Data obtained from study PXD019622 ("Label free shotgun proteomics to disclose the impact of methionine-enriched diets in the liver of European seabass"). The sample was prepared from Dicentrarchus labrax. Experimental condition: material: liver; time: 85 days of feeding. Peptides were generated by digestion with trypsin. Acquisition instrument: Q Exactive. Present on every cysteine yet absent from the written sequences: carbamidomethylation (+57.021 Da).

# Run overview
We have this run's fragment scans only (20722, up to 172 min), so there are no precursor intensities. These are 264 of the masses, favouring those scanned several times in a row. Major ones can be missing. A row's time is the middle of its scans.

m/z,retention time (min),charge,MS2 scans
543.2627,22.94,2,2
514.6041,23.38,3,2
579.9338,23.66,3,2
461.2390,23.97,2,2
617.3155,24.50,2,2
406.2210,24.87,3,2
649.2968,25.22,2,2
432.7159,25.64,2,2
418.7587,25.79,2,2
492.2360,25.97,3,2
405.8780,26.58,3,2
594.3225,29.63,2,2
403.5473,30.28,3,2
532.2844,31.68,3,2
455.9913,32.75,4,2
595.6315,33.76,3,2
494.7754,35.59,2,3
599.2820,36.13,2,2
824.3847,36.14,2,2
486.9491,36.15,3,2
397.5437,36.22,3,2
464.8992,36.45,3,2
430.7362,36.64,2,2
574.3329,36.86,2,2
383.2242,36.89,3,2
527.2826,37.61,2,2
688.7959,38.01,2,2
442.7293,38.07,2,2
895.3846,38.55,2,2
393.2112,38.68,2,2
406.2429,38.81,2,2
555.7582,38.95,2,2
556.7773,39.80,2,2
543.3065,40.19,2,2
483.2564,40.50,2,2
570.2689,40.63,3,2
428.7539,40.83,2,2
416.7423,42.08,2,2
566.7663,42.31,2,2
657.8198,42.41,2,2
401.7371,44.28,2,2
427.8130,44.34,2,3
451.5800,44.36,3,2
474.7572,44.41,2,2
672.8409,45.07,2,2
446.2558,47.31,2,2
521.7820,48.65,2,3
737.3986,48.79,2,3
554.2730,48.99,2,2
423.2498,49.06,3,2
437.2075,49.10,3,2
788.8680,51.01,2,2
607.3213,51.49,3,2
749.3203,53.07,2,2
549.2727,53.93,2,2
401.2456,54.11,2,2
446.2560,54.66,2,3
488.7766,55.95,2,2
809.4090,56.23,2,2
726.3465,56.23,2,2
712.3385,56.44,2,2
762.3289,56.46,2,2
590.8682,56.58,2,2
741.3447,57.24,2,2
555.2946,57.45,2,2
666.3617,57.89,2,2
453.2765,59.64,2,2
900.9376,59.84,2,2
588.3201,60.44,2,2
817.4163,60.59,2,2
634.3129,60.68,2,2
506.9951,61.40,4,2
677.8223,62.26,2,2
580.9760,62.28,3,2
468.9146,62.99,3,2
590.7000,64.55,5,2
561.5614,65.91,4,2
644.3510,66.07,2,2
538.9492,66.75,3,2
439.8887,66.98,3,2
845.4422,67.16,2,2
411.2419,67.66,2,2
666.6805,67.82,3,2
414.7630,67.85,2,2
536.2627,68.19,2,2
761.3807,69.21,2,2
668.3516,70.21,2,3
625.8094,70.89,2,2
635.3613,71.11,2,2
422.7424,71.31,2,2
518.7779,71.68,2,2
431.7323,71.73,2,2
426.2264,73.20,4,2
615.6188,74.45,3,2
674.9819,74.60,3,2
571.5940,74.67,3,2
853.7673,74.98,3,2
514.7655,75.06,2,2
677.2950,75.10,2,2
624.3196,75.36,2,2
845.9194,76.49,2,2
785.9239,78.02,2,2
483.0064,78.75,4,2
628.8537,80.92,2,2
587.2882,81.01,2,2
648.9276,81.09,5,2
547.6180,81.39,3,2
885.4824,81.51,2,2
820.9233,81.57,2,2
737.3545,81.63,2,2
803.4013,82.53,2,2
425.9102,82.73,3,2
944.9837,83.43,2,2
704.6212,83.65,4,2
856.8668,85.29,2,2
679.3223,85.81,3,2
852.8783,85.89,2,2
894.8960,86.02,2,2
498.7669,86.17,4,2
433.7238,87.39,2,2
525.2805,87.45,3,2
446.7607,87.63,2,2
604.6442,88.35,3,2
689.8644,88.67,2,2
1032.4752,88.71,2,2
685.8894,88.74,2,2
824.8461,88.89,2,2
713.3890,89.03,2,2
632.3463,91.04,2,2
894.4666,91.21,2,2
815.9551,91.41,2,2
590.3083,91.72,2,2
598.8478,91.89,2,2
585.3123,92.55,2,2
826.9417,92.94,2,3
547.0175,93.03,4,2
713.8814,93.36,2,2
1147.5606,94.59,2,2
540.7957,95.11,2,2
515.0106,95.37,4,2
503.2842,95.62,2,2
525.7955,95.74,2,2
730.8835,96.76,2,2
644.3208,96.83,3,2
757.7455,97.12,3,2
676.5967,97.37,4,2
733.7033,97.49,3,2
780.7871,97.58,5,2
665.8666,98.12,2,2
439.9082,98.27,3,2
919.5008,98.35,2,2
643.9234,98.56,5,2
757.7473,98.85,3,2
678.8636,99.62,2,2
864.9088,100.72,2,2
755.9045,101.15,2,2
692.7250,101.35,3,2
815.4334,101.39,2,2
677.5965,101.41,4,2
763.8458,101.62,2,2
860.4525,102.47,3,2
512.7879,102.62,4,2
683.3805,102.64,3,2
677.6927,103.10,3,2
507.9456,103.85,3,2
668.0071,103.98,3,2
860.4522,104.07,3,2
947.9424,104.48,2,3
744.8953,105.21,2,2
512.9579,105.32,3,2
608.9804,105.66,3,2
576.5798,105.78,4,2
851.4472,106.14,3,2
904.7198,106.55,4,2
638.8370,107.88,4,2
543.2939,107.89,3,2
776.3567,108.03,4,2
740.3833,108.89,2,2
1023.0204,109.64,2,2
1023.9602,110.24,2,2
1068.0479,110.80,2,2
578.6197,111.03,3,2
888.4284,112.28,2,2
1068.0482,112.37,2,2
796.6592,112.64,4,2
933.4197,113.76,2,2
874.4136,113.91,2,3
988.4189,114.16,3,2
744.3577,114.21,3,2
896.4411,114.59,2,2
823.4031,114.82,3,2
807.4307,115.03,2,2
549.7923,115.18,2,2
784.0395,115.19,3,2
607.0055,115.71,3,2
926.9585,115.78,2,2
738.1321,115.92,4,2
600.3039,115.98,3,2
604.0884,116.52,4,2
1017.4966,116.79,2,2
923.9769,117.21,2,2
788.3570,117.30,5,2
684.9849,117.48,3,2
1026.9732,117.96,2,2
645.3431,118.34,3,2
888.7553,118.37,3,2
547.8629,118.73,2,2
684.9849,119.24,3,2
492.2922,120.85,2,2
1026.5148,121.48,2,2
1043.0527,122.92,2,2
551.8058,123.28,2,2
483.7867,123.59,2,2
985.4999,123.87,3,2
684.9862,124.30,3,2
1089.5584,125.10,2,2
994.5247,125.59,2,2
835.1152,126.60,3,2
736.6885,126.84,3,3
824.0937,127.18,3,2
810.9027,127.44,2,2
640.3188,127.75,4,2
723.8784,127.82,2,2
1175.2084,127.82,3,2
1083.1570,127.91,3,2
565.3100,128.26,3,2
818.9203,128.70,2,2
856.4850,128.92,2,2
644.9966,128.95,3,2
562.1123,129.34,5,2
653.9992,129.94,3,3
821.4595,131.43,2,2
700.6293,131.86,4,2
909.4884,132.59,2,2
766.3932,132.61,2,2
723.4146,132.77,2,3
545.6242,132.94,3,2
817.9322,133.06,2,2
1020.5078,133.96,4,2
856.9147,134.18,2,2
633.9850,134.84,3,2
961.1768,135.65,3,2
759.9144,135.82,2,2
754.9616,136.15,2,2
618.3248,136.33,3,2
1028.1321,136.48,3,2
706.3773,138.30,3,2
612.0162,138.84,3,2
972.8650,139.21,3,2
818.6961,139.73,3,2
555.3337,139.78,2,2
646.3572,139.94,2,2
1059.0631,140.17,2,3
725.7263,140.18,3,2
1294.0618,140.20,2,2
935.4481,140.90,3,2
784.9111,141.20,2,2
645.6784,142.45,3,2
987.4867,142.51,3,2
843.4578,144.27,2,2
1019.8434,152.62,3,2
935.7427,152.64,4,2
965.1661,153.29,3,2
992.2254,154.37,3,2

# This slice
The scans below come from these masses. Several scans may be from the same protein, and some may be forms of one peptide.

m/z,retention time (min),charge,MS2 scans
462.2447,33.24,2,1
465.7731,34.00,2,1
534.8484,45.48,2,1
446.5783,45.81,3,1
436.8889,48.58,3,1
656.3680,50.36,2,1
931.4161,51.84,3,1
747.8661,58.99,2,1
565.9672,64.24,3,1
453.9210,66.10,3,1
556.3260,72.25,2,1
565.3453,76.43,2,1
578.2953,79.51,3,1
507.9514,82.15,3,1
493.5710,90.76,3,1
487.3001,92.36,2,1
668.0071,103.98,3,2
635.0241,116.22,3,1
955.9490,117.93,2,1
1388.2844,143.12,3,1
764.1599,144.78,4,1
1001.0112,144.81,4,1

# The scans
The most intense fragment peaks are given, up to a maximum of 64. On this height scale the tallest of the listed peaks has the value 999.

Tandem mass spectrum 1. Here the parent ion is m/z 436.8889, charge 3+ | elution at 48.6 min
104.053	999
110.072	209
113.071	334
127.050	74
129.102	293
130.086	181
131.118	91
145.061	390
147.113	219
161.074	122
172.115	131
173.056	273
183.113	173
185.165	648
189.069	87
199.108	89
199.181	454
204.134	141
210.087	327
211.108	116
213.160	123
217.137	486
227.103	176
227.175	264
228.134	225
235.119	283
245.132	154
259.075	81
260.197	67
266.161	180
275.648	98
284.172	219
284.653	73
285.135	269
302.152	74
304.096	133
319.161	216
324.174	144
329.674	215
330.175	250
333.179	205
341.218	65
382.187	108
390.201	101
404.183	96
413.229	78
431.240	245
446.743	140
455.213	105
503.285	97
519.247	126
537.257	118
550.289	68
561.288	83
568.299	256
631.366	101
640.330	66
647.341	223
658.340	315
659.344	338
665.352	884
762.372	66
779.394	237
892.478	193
Fragment ions: [(104.053, "imm M"), (110.072, "imm H"), (129.102, "y1-H2O+"), (130.086, "y1-NH3+"), (145.061, "a2+"), (147.113, "y1+"), (173.056, "b2+"), (266.161, "y2-H2O+"), (284.172, "y2+"), (284.653, "y4++"), (302.152, "internal-GMI"), (304.096, "b3+"), (333.179, "y5++"), (341.218, "internal-ILN"), (382.187, "internal-PHF"), (390.201, "y6++"), (413.229, "y3-H2O+"), (431.240, "y3+"), (446.743, "y7++"), (503.285, "y8++"), (519.247, "internal-PHFH"), (550.289, "y4-H2O+"), (568.299, "y4+"), (665.352, "y5+"), (762.372, "y6-NH3+"), (779.394, "y6+"), (892.478, "y7+")]
Candidate sequences:
1. N[+0.9840]GMILNPHFHK, firm, 98%

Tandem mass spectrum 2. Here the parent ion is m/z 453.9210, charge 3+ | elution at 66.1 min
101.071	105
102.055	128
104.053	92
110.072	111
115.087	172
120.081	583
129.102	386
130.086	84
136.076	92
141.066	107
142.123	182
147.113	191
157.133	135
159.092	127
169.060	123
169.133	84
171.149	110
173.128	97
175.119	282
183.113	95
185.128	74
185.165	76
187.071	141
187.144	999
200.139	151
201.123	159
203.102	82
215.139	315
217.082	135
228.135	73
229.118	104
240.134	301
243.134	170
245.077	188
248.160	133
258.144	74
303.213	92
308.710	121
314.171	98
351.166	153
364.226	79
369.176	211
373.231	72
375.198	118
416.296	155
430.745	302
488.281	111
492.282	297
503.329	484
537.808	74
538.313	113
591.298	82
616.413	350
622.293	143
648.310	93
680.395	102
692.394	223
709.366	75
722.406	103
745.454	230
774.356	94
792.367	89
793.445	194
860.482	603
Fragment ions: [(102.055, "a1+"), (169.060, "b2-H2O+"), (175.119, "y1+"), (187.071, "b2+"), (200.139, "y3-NH3++"), (258.144, "a3+"), (303.213, "y2+"), (308.710, "y5++"), (364.226, "y6-H2O++"), (369.176, "b4-H2O+"), (373.231, "y6++"), (416.296, "y3+"), (430.745, "y7++"), (503.329, "y4+"), (537.808, "y9++"), (616.413, "y5+"), (745.454, "y6+"), (860.482, "y7+")]
Candidate sequences:
1. EGVTIDELSLKR, firm, 99%
Further peaks fit a co-eluting peptide: AALEALGSCLNNK, 3+, precursor 454.24. Ions: y1+ 147.113, y3+ 375.198, y4+ 488.281, y5+ 648.310, y7+ 792.367

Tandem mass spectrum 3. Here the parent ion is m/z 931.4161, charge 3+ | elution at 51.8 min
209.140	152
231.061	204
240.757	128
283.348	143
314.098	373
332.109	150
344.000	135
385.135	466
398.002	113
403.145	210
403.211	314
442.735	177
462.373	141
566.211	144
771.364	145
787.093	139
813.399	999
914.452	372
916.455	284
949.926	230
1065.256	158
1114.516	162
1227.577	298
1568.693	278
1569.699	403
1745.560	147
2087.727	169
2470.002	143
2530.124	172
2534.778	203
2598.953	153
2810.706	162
Fragment ions: [(231.061, "b2+"), (314.098, "b3-H2O+"), (332.109, "b3+"), (385.135, "b4-H2O+"), (403.145, "b4+"), (403.211, "y3+"), (566.211, "b5+"), (813.399, "y7+"), (914.452, "y8+"), (949.926, "y17++"), (1227.577, "y11+"), (1568.693, "y14+"), (1569.699, "y14+ M+1")]
Candidate sequences:
1. DDTAYTQVSDKPDEPSETPANQPMR, good, 90%

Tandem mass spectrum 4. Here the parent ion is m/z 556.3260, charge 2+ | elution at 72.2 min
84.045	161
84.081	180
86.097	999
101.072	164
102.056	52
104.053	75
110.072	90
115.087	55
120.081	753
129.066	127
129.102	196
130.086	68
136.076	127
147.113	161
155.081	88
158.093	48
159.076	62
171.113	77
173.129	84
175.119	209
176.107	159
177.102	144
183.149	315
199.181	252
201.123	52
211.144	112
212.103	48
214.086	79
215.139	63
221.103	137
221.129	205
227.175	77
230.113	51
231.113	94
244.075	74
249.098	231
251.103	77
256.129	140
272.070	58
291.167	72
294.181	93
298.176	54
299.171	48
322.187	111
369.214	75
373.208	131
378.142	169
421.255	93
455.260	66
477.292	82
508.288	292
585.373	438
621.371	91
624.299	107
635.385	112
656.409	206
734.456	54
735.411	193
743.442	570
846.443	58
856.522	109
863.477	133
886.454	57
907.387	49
Fragment ions: [(86.097, "imm L/I"), (158.093, "y1-NH3+"), (159.076, "b2+"), (175.119, "y1+"), (256.129, "b3+"), (298.176, "internal-PLS"), (369.214, "b4+"), (477.292, "y9++"), (585.373, "y5+"), (656.409, "y6+"), (743.442, "y7+"), (856.522, "y8+")]
Candidate sequences:
1. TGPLSAPILSR, firm, 99%
Further peaks fit a co-eluting peptide: FTQNLSVFR, 2+, precursor 556.30. Ions: y2+ 322.187, y3+ 421.255, y4+ 508.288, y5+ 621.371, y6+ 735.411, y7+ 863.477

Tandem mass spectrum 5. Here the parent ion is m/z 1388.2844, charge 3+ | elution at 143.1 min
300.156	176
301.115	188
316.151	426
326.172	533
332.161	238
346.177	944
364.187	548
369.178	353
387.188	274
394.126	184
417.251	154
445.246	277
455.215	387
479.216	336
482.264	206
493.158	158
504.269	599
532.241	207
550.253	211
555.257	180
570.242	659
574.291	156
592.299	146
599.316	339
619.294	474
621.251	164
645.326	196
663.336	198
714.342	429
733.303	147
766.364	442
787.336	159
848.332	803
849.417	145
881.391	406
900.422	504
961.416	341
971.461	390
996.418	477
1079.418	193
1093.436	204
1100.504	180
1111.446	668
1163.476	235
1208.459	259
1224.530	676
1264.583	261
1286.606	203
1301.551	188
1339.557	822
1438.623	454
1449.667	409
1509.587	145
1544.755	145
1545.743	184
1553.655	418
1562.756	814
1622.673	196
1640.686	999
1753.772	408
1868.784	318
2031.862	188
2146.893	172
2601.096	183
Fragment ions: none made
Candidate sequences: unassigned

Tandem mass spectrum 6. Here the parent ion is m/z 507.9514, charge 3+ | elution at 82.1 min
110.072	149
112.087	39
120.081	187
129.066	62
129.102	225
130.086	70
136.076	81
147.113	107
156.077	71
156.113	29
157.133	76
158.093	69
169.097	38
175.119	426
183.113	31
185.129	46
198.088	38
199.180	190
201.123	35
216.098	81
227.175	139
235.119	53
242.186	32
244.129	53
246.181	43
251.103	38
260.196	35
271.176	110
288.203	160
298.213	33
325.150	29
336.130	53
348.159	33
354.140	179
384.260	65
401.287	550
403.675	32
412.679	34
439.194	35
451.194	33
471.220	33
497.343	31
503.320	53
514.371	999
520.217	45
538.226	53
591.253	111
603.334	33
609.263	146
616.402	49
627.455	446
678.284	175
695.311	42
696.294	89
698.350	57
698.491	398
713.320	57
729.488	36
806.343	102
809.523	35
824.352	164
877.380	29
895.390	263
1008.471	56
Fragment ions: [(110.072, "imm H"), (112.087, "imm R-NH3"), (157.133, "internal-AL-CO"), (158.093, "y1-NH3+"), (175.119, "y1+"), (185.129, "internal-AL"), (198.088, "internal-SQ-H2O"), (199.180, "internal-LL-CO"), (216.098, "internal-SQ"), (227.175, "internal-LL"), (235.119, "internal-HP"), (271.176, "y2-NH3+"), (288.203, "y2+"), (298.213, "internal-ALL"), (336.130, "b3-H2O+"), (354.140, "b3+"), (384.260, "y3-NH3+"), (401.287, "y3+"), (403.675, "b8-H2O++"), (412.679, "b8++"), (439.194, "b9-H2O++"), (451.194, "b4+"), (471.220, "internal-PSASQ"), (497.343, "y4-NH3+"), (514.371, "y4+"), (520.217, "b5-H2O+"), (538.226, "b5+"), (591.253, "b6-H2O+"), (609.263, "b6+"), (627.455, "y5+"), (678.284, "b7-H2O+"), (696.294, "b7+"), (698.491, "y6+"), (806.343, "b8-H2O+"), (809.523, "y7-NH3+"), (824.352, "b8+"), (877.380, "b9-H2O+"), (895.390, "b9+"), (1008.471, "b10+")]
Candidate sequences:
1. TDHPSASQALLLLR, firm, 99%

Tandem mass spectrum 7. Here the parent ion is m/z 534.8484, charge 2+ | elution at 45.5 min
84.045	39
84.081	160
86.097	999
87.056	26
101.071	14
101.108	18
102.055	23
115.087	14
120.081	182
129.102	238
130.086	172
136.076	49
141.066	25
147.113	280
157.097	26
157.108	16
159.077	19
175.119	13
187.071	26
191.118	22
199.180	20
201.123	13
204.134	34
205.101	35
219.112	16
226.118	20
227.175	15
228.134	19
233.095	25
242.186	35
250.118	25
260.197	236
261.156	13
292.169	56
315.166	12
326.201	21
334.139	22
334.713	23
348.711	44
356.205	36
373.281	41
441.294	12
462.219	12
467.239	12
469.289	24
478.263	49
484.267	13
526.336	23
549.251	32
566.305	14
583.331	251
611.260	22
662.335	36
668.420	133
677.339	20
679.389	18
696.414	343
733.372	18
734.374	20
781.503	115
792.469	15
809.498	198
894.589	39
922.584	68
Fragment ions: [(84.045, "imm Q-NH3"), (84.081, "imm K-NH3"), (86.097, "imm L/I"), (87.056, "imm N"), (101.071, "imm Q"), (101.108, "imm K"), (129.102, "y1-H2O+"), (130.086, "y1-NH3+"), (147.113, "y1+"), (199.180, "internal-II-CO"), (227.175, "internal-II"), (228.134, "internal-LN"), (242.186, "y2-H2O+"), (260.197, "y2+"), (292.169, "b5++"), (348.711, "b6++"), (356.205, "b3+"), (373.281, "y3+"), (441.294, "a4+"), (469.289, "b4+"), (526.336, "parent-NH3++"), (566.305, "b5-NH3+"), (583.331, "b5+"), (668.420, "a6+"), (679.389, "b6-NH3+"), (696.414, "b6+"), (781.503, "a7+"), (792.469, "b7-NH3+"), (809.498, "b7+"), (894.589, "a8+"), (922.584, "b8+")]
Candidate sequences:
1. RAQLNIILK, firm, 99%

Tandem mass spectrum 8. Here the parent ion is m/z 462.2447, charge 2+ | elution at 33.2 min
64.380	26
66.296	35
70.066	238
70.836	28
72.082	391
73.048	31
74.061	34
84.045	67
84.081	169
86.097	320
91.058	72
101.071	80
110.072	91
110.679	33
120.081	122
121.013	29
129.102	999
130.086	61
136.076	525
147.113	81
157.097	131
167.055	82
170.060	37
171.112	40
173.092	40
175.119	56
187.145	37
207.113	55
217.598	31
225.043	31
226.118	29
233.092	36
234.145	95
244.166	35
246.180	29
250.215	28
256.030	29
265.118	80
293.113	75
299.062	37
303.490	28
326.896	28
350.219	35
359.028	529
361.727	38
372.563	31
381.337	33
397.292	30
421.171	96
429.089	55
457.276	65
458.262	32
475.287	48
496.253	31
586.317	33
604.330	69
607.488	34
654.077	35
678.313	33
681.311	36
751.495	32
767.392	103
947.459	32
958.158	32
Fragment ions: [(72.082, "imm V"), (84.045, "imm E-H2O"), (84.081, "imm K-NH3"), (86.097, "imm L/I"), (101.071, "imm Q"), (129.102, "a2+"), (130.086, "y1-NH3+"), (136.076, "imm Y"), (147.113, "y1+"), (157.097, "b2+"), (234.145, "y2+"), (265.118, "internal-YE-CO"), (293.113, "internal-YE"), (421.171, "internal-YEQ"), (457.276, "y4-H2O+"), (458.262, "y4-NH3+"), (475.287, "y4+"), (586.317, "y5-H2O+"), (604.330, "y5+"), (767.392, "y6+")]
Candidate sequences:
1. GVYEQLSK, firm, 99%

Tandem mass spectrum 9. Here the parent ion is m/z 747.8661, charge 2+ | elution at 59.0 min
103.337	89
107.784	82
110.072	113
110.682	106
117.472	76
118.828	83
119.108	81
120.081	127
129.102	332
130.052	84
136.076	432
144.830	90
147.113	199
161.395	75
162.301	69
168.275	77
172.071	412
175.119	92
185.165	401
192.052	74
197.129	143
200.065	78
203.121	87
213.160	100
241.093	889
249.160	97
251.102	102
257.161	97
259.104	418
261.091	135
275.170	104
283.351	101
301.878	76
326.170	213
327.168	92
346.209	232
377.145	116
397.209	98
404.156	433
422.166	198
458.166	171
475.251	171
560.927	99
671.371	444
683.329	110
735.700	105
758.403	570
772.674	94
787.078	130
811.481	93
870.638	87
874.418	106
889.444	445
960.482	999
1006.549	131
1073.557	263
Fragment ions: [(129.102, "y1-H2O+"), (136.076, "imm Y"), (147.113, "y1+"), (172.071, "b2+"), (197.129, "internal-PV"), (241.093, "b3-H2O+"), (251.102, "internal-SY"), (257.161, "y2-H2O+"), (259.104, "b3+"), (275.170, "y2+"), (326.170, "internal-PVE"), (346.209, "y3+"), (397.209, "internal-PVEA"), (404.156, "b4-H2O+"), (422.166, "b4+"), (475.251, "y4+"), (671.371, "y6+"), (758.403, "y7+"), (889.444, "y8+"), (960.482, "y9+"), (1073.557, "y10+")]
Candidate sequences:
1. NGSYIAMSPVEAQK, firm, 99%

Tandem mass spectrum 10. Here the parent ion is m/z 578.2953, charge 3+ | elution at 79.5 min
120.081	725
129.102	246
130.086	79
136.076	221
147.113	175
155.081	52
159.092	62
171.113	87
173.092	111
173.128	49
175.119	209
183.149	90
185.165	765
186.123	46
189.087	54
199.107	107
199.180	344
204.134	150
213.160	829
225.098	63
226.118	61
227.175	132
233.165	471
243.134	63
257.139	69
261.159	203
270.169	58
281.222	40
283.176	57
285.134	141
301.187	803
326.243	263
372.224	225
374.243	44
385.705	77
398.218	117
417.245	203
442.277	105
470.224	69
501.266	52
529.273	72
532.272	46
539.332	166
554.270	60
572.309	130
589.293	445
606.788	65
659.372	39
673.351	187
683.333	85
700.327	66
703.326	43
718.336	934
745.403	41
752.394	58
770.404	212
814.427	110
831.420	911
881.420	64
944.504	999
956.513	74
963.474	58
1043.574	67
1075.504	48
Fragment ions: [(120.081, "imm F"), (129.102, "y1-H2O+"), (130.086, "y1-NH3+"), (147.113, "y1+"), (186.123, "y2-H2O+"), (204.134, "y2+"), (226.118, "internal-APG"), (233.165, "a2+"), (261.159, "b2+"), (283.176, "y3-H2O+"), (301.187, "y3+"), (372.224, "y4+"), (374.243, "b3+"), (385.705, "y8++"), (398.218, "internal-IFH"), (470.224, "internal-PTAEA"), (501.266, "y5+"), (572.309, "y6+"), (606.788, "y12++"), (673.351, "y7+"), (745.403, "b6+"), (752.394, "y8-H2O+"), (770.404, "y8+"), (814.427, "b7-H2O+"), (963.474, "b8+"), (1075.504, "y11+")]
Candidate sequences:
1. LFIFHSSMPTAEAPGK, firm, 99%

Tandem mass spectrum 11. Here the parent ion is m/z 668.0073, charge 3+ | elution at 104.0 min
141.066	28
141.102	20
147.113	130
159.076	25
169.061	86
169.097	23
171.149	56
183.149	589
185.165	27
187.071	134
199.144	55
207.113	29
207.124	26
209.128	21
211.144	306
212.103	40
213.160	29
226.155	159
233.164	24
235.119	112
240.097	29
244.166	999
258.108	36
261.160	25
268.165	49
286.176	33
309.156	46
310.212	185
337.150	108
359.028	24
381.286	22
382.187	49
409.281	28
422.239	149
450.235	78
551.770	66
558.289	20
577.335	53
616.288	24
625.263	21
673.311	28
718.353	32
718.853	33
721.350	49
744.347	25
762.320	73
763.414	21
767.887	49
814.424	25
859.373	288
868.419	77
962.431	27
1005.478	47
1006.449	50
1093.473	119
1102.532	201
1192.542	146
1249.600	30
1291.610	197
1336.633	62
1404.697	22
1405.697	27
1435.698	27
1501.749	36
Fragment ions: [(141.102, "internal-AP-CO"), (147.113, "y1+"), (159.076, "a2+"), (169.061, "b2-H2O+"), (169.097, "internal-AP"), (171.149, "internal-VV-CO"), (183.149, "internal-PI-CO"), (185.165, "internal-IV-CO"), (187.071, "b2+"), (199.144, "internal-VV"), (207.124, "internal-PH-CO"), (211.144, "internal-PI"), (213.160, "internal-IV"), (226.155, "y2-H2O+"), (235.119, "internal-PH"), (240.097, "b3-H2O+"), (244.166, "y2+"), (258.108, "b3+"), (268.165, "internal-VVS-H2O"), (286.176, "internal-VVS"), (310.212, "internal-PIV"), (337.150, "b4-H2O+"), (382.187, "internal-FPH"), (409.281, "internal-PIVV"), (450.235, "b5-H2O+"), (551.770, "y9++"), (558.289, "y5+"), (673.311, "internal-PHFYQ"), (718.353, "y12++"), (718.853, "y12++ M+1"), (721.350, "y6+"), (744.347, "internal-PHFYQA"), (767.887, "y13++"), (868.419, "y7+"), (1005.478, "y8+"), (1102.532, "y9+"), (1249.600, "y10+"), (1336.633, "y11+"), (1435.698, "y12+")]
Candidate sequences:
1. EGAPIVVSFPHFYQADPK, firm, 99%

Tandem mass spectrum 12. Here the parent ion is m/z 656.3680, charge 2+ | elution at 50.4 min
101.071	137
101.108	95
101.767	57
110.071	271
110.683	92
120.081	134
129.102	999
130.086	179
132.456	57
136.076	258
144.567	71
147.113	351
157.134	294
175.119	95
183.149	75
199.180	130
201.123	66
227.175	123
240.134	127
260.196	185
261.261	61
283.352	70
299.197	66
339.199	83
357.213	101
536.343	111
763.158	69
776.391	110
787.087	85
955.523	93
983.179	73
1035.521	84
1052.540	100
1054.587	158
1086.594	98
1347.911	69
Fragment ions: [(101.071, "imm Q"), (101.108, "a1+"), (129.102, "y1-H2O+"), (130.086, "y1-NH3+"), (136.076, "imm Y"), (147.113, "y1+"), (240.134, "b2-H2O+"), (260.196, "y2+"), (339.199, "b3-H2O+"), (357.213, "b3+"), (536.343, "y4+"), (776.391, "b6+"), (955.523, "y7+"), (1035.521, "b8-NH3+"), (1052.540, "b8+"), (1054.587, "y8+")]
Candidate sequences:
1. KEVQYQYLLK, firm, 99%

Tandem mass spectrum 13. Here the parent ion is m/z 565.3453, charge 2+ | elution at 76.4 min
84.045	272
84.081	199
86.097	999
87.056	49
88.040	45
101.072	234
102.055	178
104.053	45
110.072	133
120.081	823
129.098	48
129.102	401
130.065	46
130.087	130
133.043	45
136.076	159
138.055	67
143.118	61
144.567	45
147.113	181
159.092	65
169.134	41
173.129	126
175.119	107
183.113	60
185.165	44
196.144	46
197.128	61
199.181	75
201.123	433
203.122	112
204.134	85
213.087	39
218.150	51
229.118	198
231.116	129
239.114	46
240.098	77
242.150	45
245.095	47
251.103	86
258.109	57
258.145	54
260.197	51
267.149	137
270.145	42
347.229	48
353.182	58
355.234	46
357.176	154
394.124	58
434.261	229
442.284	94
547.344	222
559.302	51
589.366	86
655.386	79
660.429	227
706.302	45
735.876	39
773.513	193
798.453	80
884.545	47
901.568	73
Fragment ions: [(84.045, "imm E-H2O"), (84.081, "imm K-NH3"), (86.097, "imm L/I"), (101.072, "imm Q"), (102.055, "imm E"), (129.102, "y1-H2O+"), (130.087, "y1-NH3+"), (147.113, "y1+"), (201.123, "a2+"), (229.118, "b2+"), (260.197, "y2+"), (347.229, "y3+"), (355.234, "internal-QLI"), (357.176, "b3+"), (434.261, "y4+"), (442.284, "y8-H2O++"), (547.344, "y5+"), (660.429, "y6+"), (773.513, "y7+"), (884.545, "y8-NH3+"), (901.568, "y8+")]
Candidate sequences:
1. VEQLIISSIK, firm, 99%

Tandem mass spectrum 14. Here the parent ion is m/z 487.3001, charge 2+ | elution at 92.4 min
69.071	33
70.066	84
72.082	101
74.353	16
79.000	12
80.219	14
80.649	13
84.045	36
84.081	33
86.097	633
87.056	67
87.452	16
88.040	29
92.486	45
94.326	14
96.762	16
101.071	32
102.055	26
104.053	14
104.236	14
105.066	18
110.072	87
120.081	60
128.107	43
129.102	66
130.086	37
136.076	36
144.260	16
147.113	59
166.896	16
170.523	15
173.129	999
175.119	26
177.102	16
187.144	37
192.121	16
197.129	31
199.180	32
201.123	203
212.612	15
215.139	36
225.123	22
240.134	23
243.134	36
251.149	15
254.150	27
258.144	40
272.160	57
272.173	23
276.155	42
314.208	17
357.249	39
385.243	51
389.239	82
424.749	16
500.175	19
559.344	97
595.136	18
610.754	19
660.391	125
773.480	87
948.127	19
Fragment ions: [(84.045, "imm E-H2O"), (84.081, "imm K-NH3"), (86.097, "imm L/I"), (102.055, "imm E"), (129.102, "y1-H2O+"), (130.086, "y1-NH3+"), (147.113, "y1+"), (173.129, "a2+"), (187.144, "internal-IT-CO"), (197.129, "internal-IT-H2O"), (201.123, "b2+"), (215.139, "internal-IT"), (225.123, "internal-LE-H2O"), (243.134, "internal-LE"), (254.150, "internal-ITG-H2O"), (258.144, "y2-H2O+"), (272.160, "internal-ITG"), (276.155, "y2+"), (314.208, "b3+"), (385.243, "internal-IITG"), (389.239, "y3+"), (559.344, "y5+"), (660.391, "y6+"), (773.480, "y7+")]
Candidate sequences:
1. SIITGLLEK, firm, 99%

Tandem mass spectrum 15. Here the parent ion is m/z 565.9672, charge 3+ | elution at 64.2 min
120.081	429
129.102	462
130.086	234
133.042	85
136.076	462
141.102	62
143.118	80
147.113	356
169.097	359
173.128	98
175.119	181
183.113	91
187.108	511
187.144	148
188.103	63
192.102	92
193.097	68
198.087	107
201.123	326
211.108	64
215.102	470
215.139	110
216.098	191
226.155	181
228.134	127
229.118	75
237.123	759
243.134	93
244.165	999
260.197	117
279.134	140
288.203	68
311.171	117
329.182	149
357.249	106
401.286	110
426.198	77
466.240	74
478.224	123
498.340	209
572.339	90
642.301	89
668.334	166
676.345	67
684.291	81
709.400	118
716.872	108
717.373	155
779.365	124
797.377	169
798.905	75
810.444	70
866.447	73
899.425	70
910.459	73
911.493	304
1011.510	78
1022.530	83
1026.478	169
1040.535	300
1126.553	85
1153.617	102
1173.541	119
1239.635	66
Fragment ions: [(129.102, "y1-H2O+"), (130.086, "y1-NH3+"), (147.113, "y1+"), (187.108, "a2+"), (215.102, "b2+"), (226.155, "y2-H2O+"), (244.165, "y2+"), (311.171, "internal-LNT-H2O"), (329.182, "internal-LNT"), (357.249, "y3+"), (466.240, "internal-HTNI"), (572.339, "y5+"), (676.345, "y12-NH3++"), (709.400, "y6+"), (810.444, "y7+"), (911.493, "y8+"), (1022.530, "y9-H2O+"), (1040.535, "y9+"), (1153.617, "y10+")]
Candidate sequences:
1. VDLNTLETTHTNIPK, firm, 99%

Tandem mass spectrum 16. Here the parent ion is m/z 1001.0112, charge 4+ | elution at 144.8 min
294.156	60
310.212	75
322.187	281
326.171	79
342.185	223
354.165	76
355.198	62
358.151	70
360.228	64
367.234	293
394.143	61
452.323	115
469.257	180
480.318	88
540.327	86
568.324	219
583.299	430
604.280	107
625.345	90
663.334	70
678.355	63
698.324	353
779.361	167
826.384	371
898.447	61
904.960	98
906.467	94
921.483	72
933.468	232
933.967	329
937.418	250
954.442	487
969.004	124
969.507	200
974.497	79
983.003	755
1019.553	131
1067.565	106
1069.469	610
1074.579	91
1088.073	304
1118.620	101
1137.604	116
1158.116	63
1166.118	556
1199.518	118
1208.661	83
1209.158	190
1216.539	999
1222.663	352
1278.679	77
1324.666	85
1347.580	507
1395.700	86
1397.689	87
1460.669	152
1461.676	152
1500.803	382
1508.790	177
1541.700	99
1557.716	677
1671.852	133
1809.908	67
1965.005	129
Fragment ions: [(294.156, "internal-HGV"), (310.212, "internal-VPL"), (322.187, "y2+"), (342.185, "internal-PLM"), (358.151, "internal-YHG"), (360.228, "b3+"), (367.234, "internal-GVPL"), (394.143, "internal-MFD"), (469.257, "y3+"), (480.318, "internal-PLVGL"), (540.327, "a5+"), (568.324, "b5+"), (583.299, "y4+"), (604.280, "internal-PLMFD"), (625.345, "b6+"), (698.324, "y5+"), (779.361, "y12++"), (826.384, "y6+"), (904.960, "b17++"), (933.468, "b18++"), (933.967, "b18++ M+1"), (937.418, "y7-NH3+"), (954.442, "y7+"), (974.497, "b19-NH3++"), (983.003, "b19++"), (1067.565, "b11+"), (1069.469, "y8+"), (1088.073, "b21++"), (1137.604, "b22++"), (1166.118, "b23++"), (1199.518, "y9-NH3+"), (1216.539, "y9+"), (1222.663, "b24++"), (1324.666, "b13+"), (1347.580, "y10+"), (1395.700, "b14+"), (1460.669, "y11+"), (1461.676, "y11+ M+1"), (1508.790, "b15+"), (1557.716, "y12+"), (1671.852, "b16+"), (1965.005, "b19+")]
Candidate sequences:
1. LFVAHGGTNGIQEAIYHGVPLVGLPLMFDQQDNFFR, firm, 99%

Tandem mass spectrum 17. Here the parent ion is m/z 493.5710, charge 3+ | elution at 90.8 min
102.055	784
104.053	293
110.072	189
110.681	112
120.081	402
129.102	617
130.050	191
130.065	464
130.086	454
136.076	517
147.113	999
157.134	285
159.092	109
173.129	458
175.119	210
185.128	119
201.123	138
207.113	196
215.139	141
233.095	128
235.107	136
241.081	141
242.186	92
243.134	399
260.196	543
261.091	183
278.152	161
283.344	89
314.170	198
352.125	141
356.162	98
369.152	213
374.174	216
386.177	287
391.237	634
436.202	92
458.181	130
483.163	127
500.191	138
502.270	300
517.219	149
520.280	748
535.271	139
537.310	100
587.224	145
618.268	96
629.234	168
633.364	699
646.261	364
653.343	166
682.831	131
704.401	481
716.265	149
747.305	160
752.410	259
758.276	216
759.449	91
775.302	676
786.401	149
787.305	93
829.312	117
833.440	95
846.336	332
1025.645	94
Fragment ions: [(102.055, "imm E"), (104.053, "imm M"), (129.102, "y1-H2O+"), (130.086, "y1-NH3+"), (147.113, "y1+"), (157.134, "internal-AL-CO"), (185.128, "internal-AL"), (215.139, "internal-LE-CO"), (233.095, "internal-ME-CO"), (242.186, "y2-H2O+"), (243.134, "internal-LE"), (260.196, "y2+"), (261.091, "internal-ME"), (314.170, "internal-EAL"), (356.162, "internal-LEM-H2O"), (369.152, "b3-NH3+"), (374.174, "internal-LEM"), (386.177, "b3+"), (391.237, "y3+"), (500.191, "b4-NH3+"), (502.270, "y4-H2O+"), (517.219, "b4+"), (520.280, "y4+"), (618.268, "a5+"), (629.234, "b5-NH3+"), (633.364, "y5+"), (646.261, "b5+"), (682.831, "y11++"), (704.401, "y6+"), (747.305, "a6+"), (758.276, "b6-NH3+"), (775.302, "b6+"), (829.312, "b7-NH3+"), (833.440, "y7+"), (846.336, "b7+")]
Candidate sequences:
1. NDRMEEALEMLK, firm, 99%

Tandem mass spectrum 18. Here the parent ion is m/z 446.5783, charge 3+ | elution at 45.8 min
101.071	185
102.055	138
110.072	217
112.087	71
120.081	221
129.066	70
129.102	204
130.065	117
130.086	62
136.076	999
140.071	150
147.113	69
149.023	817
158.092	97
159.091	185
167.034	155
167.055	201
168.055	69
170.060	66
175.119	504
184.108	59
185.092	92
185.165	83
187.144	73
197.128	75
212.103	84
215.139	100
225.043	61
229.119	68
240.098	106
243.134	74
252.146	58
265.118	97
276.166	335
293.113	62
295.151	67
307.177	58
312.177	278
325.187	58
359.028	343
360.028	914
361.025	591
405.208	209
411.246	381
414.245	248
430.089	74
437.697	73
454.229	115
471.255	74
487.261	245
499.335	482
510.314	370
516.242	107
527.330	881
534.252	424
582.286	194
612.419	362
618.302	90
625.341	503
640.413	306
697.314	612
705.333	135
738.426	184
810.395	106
Fragment ions: [(101.071, "a1+"), (102.055, "imm E"), (110.072, "imm H"), (112.087, "imm R-NH3"), (158.092, "y1-NH3+"), (175.119, "y1+"), (212.103, "b2-H2O+"), (295.151, "y2-NH3+"), (312.177, "y2+"), (325.187, "b3-H2O+"), (411.246, "y3+"), (454.229, "b4-H2O+"), (510.314, "y4+"), (582.286, "b5-H2O+"), (625.341, "y5+"), (738.426, "y6+"), (810.395, "b7-H2O+")]
Candidate sequences:
1. QTLEQIDVVHR, firm, 99%

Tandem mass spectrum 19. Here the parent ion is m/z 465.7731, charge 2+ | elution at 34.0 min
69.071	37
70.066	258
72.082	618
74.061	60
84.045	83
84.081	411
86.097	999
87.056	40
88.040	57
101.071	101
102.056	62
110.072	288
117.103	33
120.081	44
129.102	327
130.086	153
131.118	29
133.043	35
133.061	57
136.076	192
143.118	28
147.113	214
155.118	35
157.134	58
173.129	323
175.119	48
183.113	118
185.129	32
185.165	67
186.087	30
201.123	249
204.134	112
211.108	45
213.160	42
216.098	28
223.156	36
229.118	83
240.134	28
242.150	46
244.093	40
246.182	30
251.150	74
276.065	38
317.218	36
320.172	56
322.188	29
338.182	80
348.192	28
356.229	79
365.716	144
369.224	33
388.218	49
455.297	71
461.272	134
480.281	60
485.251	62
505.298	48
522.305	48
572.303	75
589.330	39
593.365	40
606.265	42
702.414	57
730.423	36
Fragment ions: [(72.082, "imm V"), (84.081, "imm K-NH3"), (86.097, "imm L/I"), (110.072, "imm H"), (129.102, "y1-H2O+"), (130.086, "y1-NH3+"), (136.076, "imm Y"), (147.113, "y1+"), (157.134, "internal-LA-CO"), (173.129, "a2+"), (183.113, "b2-H2O+"), (185.129, "internal-LA"), (201.123, "b2+"), (223.156, "internal-IH-CO"), (246.182, "y2+"), (251.150, "internal-IH"), (320.172, "b3-H2O+"), (322.188, "internal-HLA"), (338.182, "b3+"), (348.192, "internal-LAY"), (365.716, "y6++"), (480.281, "y4+"), (485.251, "internal-HLAY"), (522.305, "b5+"), (593.365, "y5+"), (730.423, "y6+")]
Candidate sequences:
1. SIHLAYVK, firm, 99%

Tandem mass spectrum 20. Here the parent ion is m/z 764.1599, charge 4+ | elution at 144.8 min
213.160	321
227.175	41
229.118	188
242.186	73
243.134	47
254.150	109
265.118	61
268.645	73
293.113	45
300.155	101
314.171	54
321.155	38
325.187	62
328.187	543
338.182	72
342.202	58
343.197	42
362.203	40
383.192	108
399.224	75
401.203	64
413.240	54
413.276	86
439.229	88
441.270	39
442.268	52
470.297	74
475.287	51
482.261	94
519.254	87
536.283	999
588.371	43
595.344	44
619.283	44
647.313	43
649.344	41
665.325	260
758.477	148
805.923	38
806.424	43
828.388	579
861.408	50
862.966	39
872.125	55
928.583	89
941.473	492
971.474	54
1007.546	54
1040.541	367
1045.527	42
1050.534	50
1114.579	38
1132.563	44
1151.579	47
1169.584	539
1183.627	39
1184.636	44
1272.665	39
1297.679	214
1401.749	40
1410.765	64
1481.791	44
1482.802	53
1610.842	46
Fragment ions: [(213.160, "b2+"), (229.118, "internal-LD"), (242.186, "internal-LK"), (243.134, "internal-LE"), (265.118, "internal-TY"), (268.645, "y4++"), (293.113, "internal-YE"), (300.155, "internal-DIA"), (314.171, "internal-LEA"), (321.155, "y2-NH3+"), (328.187, "b3+"), (338.182, "y2+"), (342.202, "internal-LDI"), (401.203, "internal-DIAT"), (413.240, "internal-LDIA"), (413.276, "a4+"), (439.229, "y3+"), (441.270, "b4+"), (442.268, "internal-EALK"), (470.297, "internal-LKEV"), (519.254, "y4-NH3+"), (536.283, "y4+"), (595.344, "b6-H2O+"), (647.313, "y5-H2O+"), (649.344, "y10++"), (665.325, "y5+"), (805.923, "y13++"), (806.424, "y13++ M+1"), (828.388, "y6+"), (941.473, "y7+"), (1007.546, "b18++"), (1040.541, "y8+"), (1050.534, "y17++"), (1114.579, "y18++"), (1151.579, "y9-H2O+"), (1169.584, "y9+"), (1183.627, "b11+"), (1184.636, "b11+ M+1"), (1297.679, "y10+"), (1410.765, "y11+"), (1481.791, "y12+"), (1482.802, "y12+ M+1"), (1610.842, "y13+")]
Candidate sequences:
1. VLDIATVNKDNFLEALKEVLYEPTYR, firm, 99%

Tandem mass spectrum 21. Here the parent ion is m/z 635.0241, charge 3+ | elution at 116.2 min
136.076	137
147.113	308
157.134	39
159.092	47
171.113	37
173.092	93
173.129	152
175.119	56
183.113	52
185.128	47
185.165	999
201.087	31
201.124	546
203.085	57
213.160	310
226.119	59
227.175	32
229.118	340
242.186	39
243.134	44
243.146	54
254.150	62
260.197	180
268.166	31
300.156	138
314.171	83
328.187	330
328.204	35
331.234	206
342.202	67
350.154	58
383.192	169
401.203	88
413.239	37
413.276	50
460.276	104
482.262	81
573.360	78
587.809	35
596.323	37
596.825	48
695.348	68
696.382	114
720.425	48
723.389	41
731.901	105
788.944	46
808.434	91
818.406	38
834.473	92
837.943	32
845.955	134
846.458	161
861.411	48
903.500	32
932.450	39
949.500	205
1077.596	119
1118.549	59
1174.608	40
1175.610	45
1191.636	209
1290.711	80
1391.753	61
Compared with scan 20, the neutral mass is about 1150.56 Da lighter. Shared peaks include scan 20's b2+ and b3+. Moved by the same mass: that scan's y11+ to 260.197 (y2+ here), y12+ to 331.234 (y3+ here), y13+ to 460.276 (y4+ here).
Fragment ions: [(147.113, "y1+"), (157.134, "internal-IA-CO"), (173.092, "internal-AT"), (173.129, "internal-TV-CO"), (183.113, "internal-TV-H2O"), (185.128, "internal-IA"), (185.165, "a2+"), (201.087, "internal-EA"), (201.124, "internal-TV"), (213.160, "b2+"), (229.118, "internal-LD"), (242.186, "y2-H2O+"), (243.134, "internal-LE"), (243.146, "internal-NK"), (260.197, "y2+"), (300.156, "internal-DIA"), (314.171, "internal-LEA"), (328.187, "b3+"), (331.234, "y3+"), (342.202, "internal-LDI"), (401.203, "internal-DIAT"), (413.239, "internal-LDIA"), (460.276, "y4+"), (573.360, "y5+"), (587.809, "y10-NH3++"), (596.323, "y10++"), (596.825, "y10++ M+1"), (696.382, "y12++"), (720.425, "y6+"), (723.389, "y13-NH3++"), (731.901, "y13++"), (834.473, "y7+"), (845.955, "y15++"), (846.458, "y15++ M+1"), (949.500, "y8+"), (1077.596, "y9+"), (1174.608, "y10-NH3+"), (1175.610, "y10-NH3+ M+1"), (1191.636, "y10+"), (1290.711, "y11+"), (1391.753, "y12+")]
Candidate sequences:
1. VLDIATVNKDNFLEALK, firm, 99%

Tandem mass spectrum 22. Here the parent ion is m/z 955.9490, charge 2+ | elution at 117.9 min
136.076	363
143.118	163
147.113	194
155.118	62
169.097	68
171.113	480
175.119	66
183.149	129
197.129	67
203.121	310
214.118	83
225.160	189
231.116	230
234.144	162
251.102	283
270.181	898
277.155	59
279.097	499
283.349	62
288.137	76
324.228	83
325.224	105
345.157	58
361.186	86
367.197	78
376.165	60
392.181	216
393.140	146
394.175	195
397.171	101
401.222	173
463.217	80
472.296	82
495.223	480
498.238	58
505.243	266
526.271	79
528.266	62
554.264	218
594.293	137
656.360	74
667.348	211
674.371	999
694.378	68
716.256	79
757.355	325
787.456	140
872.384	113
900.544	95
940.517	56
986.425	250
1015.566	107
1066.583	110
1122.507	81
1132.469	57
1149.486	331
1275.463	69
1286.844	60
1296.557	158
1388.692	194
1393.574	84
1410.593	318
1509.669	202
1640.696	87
Fragment ions: [(136.076, "imm Y"), (143.118, "a2+"), (147.113, "y1+"), (171.113, "b2+"), (203.121, "internal-VM-CO"), (214.118, "internal-VN"), (231.116, "internal-VM"), (234.144, "y2+"), (251.102, "internal-DY-CO"), (270.181, "b3+"), (279.097, "internal-DY"), (345.157, "internal-MVN"), (361.186, "internal-VNF"), (376.165, "y3-H2O+"), (393.140, "internal-YND"), (394.175, "y3+"), (401.222, "b4+"), (495.223, "y4+"), (594.293, "y5+"), (757.355, "y6+"), (872.384, "y7+"), (986.425, "y8+"), (1132.469, "y9-NH3+"), (1149.486, "y9+"), (1296.557, "y10+"), (1393.574, "y11-NH3+"), (1410.593, "y11+"), (1509.669, "y12+"), (1640.696, "y13+")]
Candidate sequences:
1. GIVMVNFYNDYVTCSK isolated at M+1, firm, 99%

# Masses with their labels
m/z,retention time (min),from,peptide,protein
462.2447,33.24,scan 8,GVYEQLSK,sec24d
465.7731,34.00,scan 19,SIHLAYVK,scarb2a
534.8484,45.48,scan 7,RAQLNIILK,scarb2a
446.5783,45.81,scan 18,QTLEQIDVVHR,dpep1
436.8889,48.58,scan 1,N[+0.9840]GMILNPHFHK,rpl13
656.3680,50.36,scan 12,KEVQYQYLLK,lrpprc
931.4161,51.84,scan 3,DDTAYTQVSDKPDEPSETPANQPMR,scarb2a
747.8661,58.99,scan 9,NGSYIAMSPVEAQK,scarb2a
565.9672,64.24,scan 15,VDLNTLETTHTNIPK,dpep1
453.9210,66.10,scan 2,EGVTIDELSLKR,lrpprc
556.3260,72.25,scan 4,TGPLSAPILSR,ufsp2
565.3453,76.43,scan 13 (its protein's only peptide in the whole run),VEQLIISSIK,Inositol-1-monophosphatase (A0A8P4G948) (rests on one peptide)
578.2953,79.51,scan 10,LFIFHSSMPTAEAPGK,sec24d
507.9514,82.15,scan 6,TDHPSASQALLLLR,lrpprc
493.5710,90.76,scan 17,NDRMEEALEMLK,lrpprc
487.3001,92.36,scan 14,SIITGLLEK,sec24d
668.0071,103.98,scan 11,EGAPIVVSFPHFYQADPK,scarb2a
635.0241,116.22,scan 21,VLDIATVNKDNFLEALK,UDP-glucuronosyltransferase (A0A8P4K1H8)
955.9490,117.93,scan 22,GIVMVNFYNDYVTCSK isolated at M+1,dpep1
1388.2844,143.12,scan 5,unlabelled,-
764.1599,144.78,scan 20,VLDIATVNKDNFLEALKEVLYEPTYR,a variant or close relative of UDP-glucuronosyltransferase (A0A8P4K1H8)
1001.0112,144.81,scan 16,LFVAHGGTNGIQEAIYHGVPLVGLPLMFDQQDNFFR,UDP-glucuronosyltransferase (A0A8P4K1H8)

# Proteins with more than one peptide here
- Scans 2, 6, 12 and 17: 4 peptides of Leucine rich pentatricopeptide repeat containing (lrpprc, A0A8C4NXJ6). These scans cover residues 127-140, 770-781, 1320-1329 and 1350-1361 of its 1396 residues.
- Scans 3, 7, 9, 11 and 19: 5 peptides of Lysosome membrane protein 2 (scarb2a, A0A8C4DEG6). These scans cover residues 280-287, 338-355, 389-397 and 491-529 of its 530 residues.
- Scans 8, 10 and 14: 3 peptides of SEC24 homolog D, COPII coat complex component (sec24d, A0A8C4I6M0). These scans cover residues 609-624, 648-655 and 1004-1012 of its 1064 residues.
- Scans 15, 18 and 22: 3 peptides of Dipeptidase (dpep1, A0A8C4I3W5). These scans cover residues 62-76, 103-113 and 267-282 of its 420 residues.
- Scans 16, 20 and 21: 3 peptides of UDP-glucuronosyltransferase (LOC127376571, A0A8P4K1H8) or of its close relatives.